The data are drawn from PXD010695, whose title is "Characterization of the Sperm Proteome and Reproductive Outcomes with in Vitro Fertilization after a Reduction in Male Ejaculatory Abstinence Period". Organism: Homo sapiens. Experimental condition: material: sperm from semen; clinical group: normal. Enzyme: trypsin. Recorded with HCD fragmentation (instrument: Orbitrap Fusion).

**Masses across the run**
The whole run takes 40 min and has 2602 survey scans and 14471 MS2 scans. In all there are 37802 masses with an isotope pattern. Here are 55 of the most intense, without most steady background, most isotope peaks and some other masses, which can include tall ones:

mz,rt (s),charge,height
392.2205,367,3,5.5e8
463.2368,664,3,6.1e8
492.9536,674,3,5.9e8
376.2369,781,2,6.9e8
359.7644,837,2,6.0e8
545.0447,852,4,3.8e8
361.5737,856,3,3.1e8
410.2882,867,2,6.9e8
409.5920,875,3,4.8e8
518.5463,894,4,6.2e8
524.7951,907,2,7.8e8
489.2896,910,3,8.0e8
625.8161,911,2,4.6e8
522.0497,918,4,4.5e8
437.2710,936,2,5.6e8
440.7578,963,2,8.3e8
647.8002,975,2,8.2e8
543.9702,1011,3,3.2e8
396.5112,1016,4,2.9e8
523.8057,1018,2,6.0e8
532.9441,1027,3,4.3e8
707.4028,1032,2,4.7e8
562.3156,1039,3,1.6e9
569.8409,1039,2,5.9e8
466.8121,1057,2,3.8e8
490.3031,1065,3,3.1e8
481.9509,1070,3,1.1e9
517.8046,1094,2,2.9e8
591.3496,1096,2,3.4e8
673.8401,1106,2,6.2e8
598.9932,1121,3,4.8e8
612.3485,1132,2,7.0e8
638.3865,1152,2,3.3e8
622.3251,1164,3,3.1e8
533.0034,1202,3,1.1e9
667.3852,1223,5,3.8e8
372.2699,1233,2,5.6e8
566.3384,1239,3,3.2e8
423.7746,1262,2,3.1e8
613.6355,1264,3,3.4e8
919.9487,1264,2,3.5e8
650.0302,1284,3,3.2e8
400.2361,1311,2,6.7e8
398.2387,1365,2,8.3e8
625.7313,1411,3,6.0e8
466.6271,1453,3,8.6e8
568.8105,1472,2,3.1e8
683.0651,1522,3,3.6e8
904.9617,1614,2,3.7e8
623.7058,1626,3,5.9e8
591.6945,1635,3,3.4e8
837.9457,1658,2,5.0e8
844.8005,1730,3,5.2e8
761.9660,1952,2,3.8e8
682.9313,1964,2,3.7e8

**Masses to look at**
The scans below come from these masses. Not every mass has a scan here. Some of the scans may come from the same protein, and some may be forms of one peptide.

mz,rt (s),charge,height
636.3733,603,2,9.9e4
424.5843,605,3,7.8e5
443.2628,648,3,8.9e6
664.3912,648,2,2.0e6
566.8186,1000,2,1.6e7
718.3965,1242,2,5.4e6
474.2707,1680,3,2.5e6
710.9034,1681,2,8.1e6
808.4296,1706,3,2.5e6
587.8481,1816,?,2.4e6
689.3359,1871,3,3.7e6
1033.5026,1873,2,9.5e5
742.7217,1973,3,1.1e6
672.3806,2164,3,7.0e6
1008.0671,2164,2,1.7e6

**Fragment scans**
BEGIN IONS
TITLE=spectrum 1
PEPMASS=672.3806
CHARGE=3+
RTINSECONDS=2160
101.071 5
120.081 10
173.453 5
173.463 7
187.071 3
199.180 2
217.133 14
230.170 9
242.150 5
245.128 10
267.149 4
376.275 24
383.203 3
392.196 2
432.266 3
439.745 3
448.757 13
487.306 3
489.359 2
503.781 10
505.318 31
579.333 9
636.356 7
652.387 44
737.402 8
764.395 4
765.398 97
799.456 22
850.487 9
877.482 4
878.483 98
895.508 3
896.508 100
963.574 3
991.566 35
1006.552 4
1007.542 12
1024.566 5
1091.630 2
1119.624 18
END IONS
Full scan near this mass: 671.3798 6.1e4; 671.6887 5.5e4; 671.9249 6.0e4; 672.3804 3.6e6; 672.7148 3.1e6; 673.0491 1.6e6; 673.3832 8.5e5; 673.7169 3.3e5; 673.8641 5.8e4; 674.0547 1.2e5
Explained peaks:
ion	m/z
immonium Q	101.071
immonium F	120.081
GE internal	187.071
PF-CO internal	217.133
intact tag	230.170
IQ internal	242.150
PF internal	245.128
y1	376.275
PFF internal	392.196
b2	432.266
y5++	448.757
y2-H2O	487.306
y6-H2O++	503.781
y2	505.318
b3	579.333
b4	636.356
y3	652.387
a5	737.402
b5	765.398
y4	799.456
a6	850.487
b6	878.483
y5	896.508
a7	963.574
b7	991.566
y6-H2O	1006.552
y6-NH3	1007.542
y6	1024.566
a8	1091.630
b8	1119.624
Interpretation: (+229.16)-TTFGELIQPFFEK(+229.16)
Confidence: secure
Lower-ranked matches: none close

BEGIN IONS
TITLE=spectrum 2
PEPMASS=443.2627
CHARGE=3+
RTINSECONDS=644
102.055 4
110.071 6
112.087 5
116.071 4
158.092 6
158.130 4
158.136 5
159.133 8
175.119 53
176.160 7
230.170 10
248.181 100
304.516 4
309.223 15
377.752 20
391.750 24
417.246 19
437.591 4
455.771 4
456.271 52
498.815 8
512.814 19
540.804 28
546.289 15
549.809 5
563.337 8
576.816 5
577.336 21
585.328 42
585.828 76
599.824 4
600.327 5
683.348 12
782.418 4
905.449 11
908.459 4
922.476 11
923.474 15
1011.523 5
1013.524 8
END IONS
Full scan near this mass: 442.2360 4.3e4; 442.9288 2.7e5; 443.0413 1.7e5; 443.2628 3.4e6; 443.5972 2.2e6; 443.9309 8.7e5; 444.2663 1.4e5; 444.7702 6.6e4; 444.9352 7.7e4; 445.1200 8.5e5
Explained peaks:
ion	m/z
immonium E	102.055
immonium R-NH3	112.087
y1-NH3	158.092
y1	175.119
intact tag	230.170
y3	417.246
precursor-NH3+++	437.591
y4	546.289
Interpretation: (+229.16)-TGAIIPELER
Confidence: probable
Lower-ranked matches: none close

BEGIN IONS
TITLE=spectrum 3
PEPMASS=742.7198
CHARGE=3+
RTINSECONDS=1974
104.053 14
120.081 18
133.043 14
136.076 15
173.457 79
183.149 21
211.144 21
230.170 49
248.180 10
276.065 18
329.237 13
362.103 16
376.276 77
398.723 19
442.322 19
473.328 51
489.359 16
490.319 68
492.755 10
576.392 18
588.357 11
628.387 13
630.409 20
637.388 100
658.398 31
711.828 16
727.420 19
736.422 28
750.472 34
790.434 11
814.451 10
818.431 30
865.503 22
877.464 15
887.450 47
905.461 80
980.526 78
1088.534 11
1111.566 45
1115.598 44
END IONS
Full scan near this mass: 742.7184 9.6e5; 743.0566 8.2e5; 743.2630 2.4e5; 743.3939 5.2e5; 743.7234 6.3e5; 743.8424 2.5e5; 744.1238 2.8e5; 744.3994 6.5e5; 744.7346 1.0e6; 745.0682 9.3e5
Explained peaks:
ion	m/z
immonium M	104.053
immonium F	120.081
immonium C(cam)	133.043
PL-CO internal	183.149
PL internal	211.144
intact tag	230.170
b1	329.237
MN(+0.98)D internal	362.103
y1	376.276
b2	442.322
y2	490.319
y3	637.388
b4	658.398
y4	750.472
a5	790.434
b5	818.431
y5	865.503
a6	877.464
b6-H2O	887.450
b6	905.461
y6	980.526
y7	1111.566
b8	1115.598
Interpretation: (+229.16)-VLSEC(+57.02)SPLMN(+0.98)DIFNK(+229.16)
Confidence: secure
Lower-ranked matches: none close

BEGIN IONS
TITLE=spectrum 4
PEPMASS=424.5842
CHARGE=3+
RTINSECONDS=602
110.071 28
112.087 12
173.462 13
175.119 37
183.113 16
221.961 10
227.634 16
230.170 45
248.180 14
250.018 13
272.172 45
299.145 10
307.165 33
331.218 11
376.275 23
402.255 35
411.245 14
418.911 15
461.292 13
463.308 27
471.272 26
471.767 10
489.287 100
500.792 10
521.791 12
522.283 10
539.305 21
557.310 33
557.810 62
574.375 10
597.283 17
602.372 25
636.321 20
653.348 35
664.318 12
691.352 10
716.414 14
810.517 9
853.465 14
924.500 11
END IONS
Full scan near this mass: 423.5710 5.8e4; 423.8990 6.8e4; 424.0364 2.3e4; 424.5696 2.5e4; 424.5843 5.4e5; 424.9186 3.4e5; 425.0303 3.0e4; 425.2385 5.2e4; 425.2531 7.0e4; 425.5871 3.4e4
Explained peaks:
ion	m/z
immonium R-NH3	112.087
y1	175.119
intact tag	230.170
y2	272.172
b1	331.218
b2	402.255
y3-NH3	411.245
precursor-NH3+++	418.911
a3	461.292
y8++	471.272
b3	489.287
b7++	500.792
y4-NH3	539.305
a4	574.375
b4	602.372
y5-NH3	653.348
b5	716.414
y7-NH3	853.465
y8-NH3	924.500
Interpretation: (+229.16)-TASLNQRPR
Confidence: secure
Lower-ranked matches: none close

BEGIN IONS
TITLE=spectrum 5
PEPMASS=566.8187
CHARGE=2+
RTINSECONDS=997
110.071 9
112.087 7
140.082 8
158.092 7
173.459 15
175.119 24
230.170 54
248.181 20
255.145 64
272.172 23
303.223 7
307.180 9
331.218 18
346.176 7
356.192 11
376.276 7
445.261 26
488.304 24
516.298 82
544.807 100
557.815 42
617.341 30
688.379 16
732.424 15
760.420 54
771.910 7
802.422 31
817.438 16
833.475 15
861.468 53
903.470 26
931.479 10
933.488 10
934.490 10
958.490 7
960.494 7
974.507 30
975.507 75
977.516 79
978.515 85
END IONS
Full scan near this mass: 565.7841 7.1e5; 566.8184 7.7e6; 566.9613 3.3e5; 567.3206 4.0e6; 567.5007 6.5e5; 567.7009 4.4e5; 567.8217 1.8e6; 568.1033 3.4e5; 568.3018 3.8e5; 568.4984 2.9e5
Explained peaks:
ion	m/z
immonium R-NH3	112.087
y1-NH3	158.092
y1	175.119
intact tag	230.170
y2-NH3	255.145
y2	272.172
a1	303.223
b1	331.218
PFT internal	346.176
y3-NH3	356.192
b2	445.261
a3	488.304
b3	516.298
precursor-H2O++	557.815
y5	617.341
y6	688.379
a5	732.424
b5	760.420
y7	802.422
a6	833.475
b6	861.468
Interpretation: (+229.16)-TNAPFTPR
Confidence: secure
Lower-ranked matches: none close

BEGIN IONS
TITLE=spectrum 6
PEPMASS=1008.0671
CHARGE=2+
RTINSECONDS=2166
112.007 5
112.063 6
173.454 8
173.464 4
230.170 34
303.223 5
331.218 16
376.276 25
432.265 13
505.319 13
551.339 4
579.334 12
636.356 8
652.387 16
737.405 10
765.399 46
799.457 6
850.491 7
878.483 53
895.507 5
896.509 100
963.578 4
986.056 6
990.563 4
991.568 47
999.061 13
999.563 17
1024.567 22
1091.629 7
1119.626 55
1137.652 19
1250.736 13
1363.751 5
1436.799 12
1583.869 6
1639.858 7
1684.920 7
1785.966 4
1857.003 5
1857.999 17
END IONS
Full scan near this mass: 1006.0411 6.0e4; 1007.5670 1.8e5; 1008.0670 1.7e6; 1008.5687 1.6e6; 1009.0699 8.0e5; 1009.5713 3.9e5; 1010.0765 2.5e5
The same neutral mass as scan 1, at another charge and at about the same time. Recurring here: scan 1's b7, b8, y1, y2, y3, y4, y5 and y6.
Explained peaks:
ion	m/z
intact tag	230.170
a1	303.223
b1	331.218
y1	376.276
b2	432.265
y2	505.319
a3	551.339
b3	579.334
b4	636.356
y3	652.387
a5	737.405
b5	765.399
y4	799.457
a6	850.491
b6	878.483
y5	896.509
a7	963.578
b7	991.568
precursor-H2O++	999.061
precursor-NH3++	999.563
y6	1024.567
a8	1091.629
b8	1119.626
y7	1137.652
y8	1250.736
b10	1363.751
y10	1436.799
y11	1583.869
b12	1639.858
y12	1684.920
Interpretation: (+229.16)-TTFGELIQPFFEK(+229.16)
Confidence: secure
Lower-ranked matches: none close

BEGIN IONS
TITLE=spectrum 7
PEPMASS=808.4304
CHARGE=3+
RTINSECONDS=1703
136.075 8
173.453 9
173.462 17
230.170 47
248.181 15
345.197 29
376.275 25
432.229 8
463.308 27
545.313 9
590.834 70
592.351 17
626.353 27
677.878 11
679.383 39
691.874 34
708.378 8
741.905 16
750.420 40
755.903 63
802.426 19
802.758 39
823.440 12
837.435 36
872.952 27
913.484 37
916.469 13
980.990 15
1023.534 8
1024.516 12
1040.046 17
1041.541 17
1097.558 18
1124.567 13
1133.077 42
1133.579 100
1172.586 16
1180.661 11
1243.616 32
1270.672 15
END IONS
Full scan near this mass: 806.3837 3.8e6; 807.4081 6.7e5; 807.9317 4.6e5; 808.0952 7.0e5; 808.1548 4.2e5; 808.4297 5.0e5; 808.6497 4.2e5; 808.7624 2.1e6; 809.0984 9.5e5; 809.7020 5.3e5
Explained peaks:
ion	m/z
immonium Y	136.075
intact tag	230.170
b1	345.197
y1	376.275
b2	432.229
y2	463.308
b3	545.313
b6++	590.834
y3	592.351
b7++	626.353
y4	679.383
b8++	691.874
b4	708.378
y5	750.420
b9++	755.903
precursor-H2O+++	802.426
precursor-NH3+++	802.758
b10++	837.435
b11++	872.952
y6	913.484
b12++	916.469
b13++	980.990
y7-H2O	1023.534
b14++	1024.516
y14++	1040.046
y7	1041.541
y8	1172.586
b6	1180.661
y9	1243.616
Interpretation: (+229.16)-DSLYK(+229.16)DAMQYASESK(+229.16)
Confidence: secure
Lower-ranked matches: none close

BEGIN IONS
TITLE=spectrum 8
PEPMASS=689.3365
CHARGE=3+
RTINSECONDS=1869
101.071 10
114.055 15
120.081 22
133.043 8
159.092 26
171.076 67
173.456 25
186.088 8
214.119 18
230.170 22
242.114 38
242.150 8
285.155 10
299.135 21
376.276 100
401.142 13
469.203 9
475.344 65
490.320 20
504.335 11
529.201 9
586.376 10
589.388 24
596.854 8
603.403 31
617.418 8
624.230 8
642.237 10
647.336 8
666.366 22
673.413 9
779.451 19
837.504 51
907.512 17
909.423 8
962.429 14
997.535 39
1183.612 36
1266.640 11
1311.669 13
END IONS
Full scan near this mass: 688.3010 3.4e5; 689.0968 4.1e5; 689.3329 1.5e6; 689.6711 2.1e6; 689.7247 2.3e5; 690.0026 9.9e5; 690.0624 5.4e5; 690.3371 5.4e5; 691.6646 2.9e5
Explained peaks:
ion	m/z
immonium Q	101.071
b1	114.055
immonium F	120.081
immonium C(cam)	133.043
immonium W	159.092
b2	171.076
GAG internal	186.088
a3	214.119
intact tag	230.170
b3	242.114
IQ internal	242.150
b4	299.135
y1	376.276
y2	475.344
y3-NH3	586.376
y3	603.403
y8-H2O++	647.336
y4-NH3	673.413
y5	837.504
y6	997.535
y7	1183.612
y8	1311.669
Interpretation: (+42.01)-AGAGGGNDIQWC(+57.02)FSQVK(+229.16)
Confidence: secure
Lower-ranked matches: none close

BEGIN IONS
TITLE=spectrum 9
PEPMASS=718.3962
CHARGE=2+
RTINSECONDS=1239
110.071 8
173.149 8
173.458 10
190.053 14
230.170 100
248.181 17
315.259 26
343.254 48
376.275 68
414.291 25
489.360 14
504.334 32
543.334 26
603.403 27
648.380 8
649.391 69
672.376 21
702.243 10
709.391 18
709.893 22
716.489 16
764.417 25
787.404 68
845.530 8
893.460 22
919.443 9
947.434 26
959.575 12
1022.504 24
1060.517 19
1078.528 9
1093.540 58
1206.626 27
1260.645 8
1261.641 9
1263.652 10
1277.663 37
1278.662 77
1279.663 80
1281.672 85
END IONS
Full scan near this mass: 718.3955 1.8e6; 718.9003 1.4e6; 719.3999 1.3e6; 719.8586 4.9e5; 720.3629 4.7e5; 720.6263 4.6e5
Explained peaks:
ion	m/z
intact tag	230.170
a1	315.259
b1	343.254
y1	376.275
b2	414.291
y2	489.360
b3	543.334
y3	649.391
b4	672.376
precursor-H2O++	709.391
precursor-H2O++ M+1	709.893
y4	764.417
b5	787.404
y5	893.460
a6	919.443
b6	947.434
y6	1022.504
b7	1060.517
y7	1093.540
Interpretation: (+229.16)-LAEEDC(+57.02)IK(+229.16)
Confidence: secure
Lower-ranked matches: none close

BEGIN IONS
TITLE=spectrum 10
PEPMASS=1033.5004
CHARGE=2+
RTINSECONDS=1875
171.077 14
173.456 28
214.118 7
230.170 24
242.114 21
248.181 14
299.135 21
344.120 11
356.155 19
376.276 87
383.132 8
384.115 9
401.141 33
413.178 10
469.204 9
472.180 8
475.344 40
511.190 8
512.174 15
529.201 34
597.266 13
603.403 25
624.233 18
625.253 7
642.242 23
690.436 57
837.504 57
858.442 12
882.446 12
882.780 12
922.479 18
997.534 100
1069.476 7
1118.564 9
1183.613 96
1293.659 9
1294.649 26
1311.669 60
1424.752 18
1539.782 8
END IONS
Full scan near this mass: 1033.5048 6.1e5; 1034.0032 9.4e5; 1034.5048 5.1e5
Same neutral mass as scan 8, at another charge and at about the same time. Shared peaks include scan 8's b4, y1, y2, y3, y5, y6, y7 and y8.
Explained peaks:
ion	m/z
b2	171.077
a3	214.118
intact tag	230.170
b3	242.114
b4	299.135
GGND internal	344.120
b5	356.155
y1	376.276
b6	413.178
y2	475.344
y3	603.403
b8-H2O	624.233
b8	642.242
y4	690.436
y5	837.504
y6	997.534
b11	1069.476
y7	1183.613
y8-H2O	1293.659
y8-NH3	1294.649
y8	1311.669
y9	1424.752
y10	1539.782
Interpretation: (+42.01)-AGAGGGNDIQWC(+57.02)FSQVK(+229.16)
Confidence: secure
Lower-ranked matches: none close

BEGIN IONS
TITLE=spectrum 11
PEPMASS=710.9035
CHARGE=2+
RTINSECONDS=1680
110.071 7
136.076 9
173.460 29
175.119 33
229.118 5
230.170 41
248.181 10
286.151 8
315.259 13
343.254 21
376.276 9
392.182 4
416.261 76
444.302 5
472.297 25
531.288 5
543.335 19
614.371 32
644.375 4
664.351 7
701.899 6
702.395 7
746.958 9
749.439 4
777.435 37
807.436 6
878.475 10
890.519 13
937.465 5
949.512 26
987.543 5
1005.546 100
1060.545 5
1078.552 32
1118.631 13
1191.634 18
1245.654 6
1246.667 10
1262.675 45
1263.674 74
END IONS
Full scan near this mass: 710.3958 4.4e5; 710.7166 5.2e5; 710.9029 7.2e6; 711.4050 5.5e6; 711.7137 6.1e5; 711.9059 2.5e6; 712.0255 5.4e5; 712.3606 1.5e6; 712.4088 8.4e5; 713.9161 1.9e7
Explained peaks:
ion	m/z
immonium Y	136.076
y1	175.119
LD internal	229.118
intact tag	230.170
y2-NH3	286.151
a1	315.259
b1	343.254
YLD internal	392.182
y3	416.261
a2	444.302
b2	472.297
y4	531.288
b3	543.335
b4	614.371
y5	644.375
precursor-H2O++	701.899
precursor-NH3++	702.395
a5	749.439
b5	777.435
y6	807.436
y7	878.475
b6	890.519
y8	949.512
b7-H2O	987.543
b7	1005.546
y9-H2O	1060.545
y9	1078.552
b8	1118.631
Interpretation: (+229.16)-LEAAYLDLQR
Confidence: secure
Lower-ranked matches: none close

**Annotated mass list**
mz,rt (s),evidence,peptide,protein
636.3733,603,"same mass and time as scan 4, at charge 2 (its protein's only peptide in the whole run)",(+229.16)-TASLNQRPR,ABI1 (rests on one peptide)
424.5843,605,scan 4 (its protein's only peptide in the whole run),(+229.16)-TASLNQRPR,ABI1 (rests on one peptide)
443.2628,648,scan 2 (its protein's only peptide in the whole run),(+229.16)-TGAIIPELER,NT5DC2 (rests on one peptide)
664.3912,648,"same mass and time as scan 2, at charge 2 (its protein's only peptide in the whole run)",(+229.16)-TGAIIPELER,NT5DC2 (rests on one peptide)
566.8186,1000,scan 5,(+229.16)-TNAPFTPR,AK8
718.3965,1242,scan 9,(+229.16)-LAEEDC(+57.02)IK(+229.16),AK8
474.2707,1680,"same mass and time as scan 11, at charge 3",(+229.16)-LEAAYLDLQR,TBCA
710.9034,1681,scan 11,(+229.16)-LEAAYLDLQR,TBCA
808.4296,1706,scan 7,(+229.16)-DSLYK(+229.16)DAMQYASESK(+229.16),CLTC
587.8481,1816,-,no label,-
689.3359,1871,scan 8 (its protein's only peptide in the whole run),(+42.01)-AGAGGGNDIQWC(+57.02)FSQVK(+229.16),PPP2R2A (rests on one peptide)
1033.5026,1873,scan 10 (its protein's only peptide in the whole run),(+42.01)-AGAGGGNDIQWC(+57.02)FSQVK(+229.16),PPP2R2A (rests on one peptide)
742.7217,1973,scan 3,(+229.16)-VLSEC(+57.02)SPLMN(+0.98)DIFNK(+229.16),COPB1
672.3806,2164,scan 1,(+229.16)-TTFGELIQPFFEK(+229.16),AK8
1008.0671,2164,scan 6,(+229.16)-TTFGELIQPFFEK(+229.16),AK8

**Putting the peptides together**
- Scans 1, 5, 6 and 9: 3 peptides of Adenylate kinase 8 (AK8, Q96MA6). These scans cover residues 126-133, 263-270 and 311-323 of its 479 residues.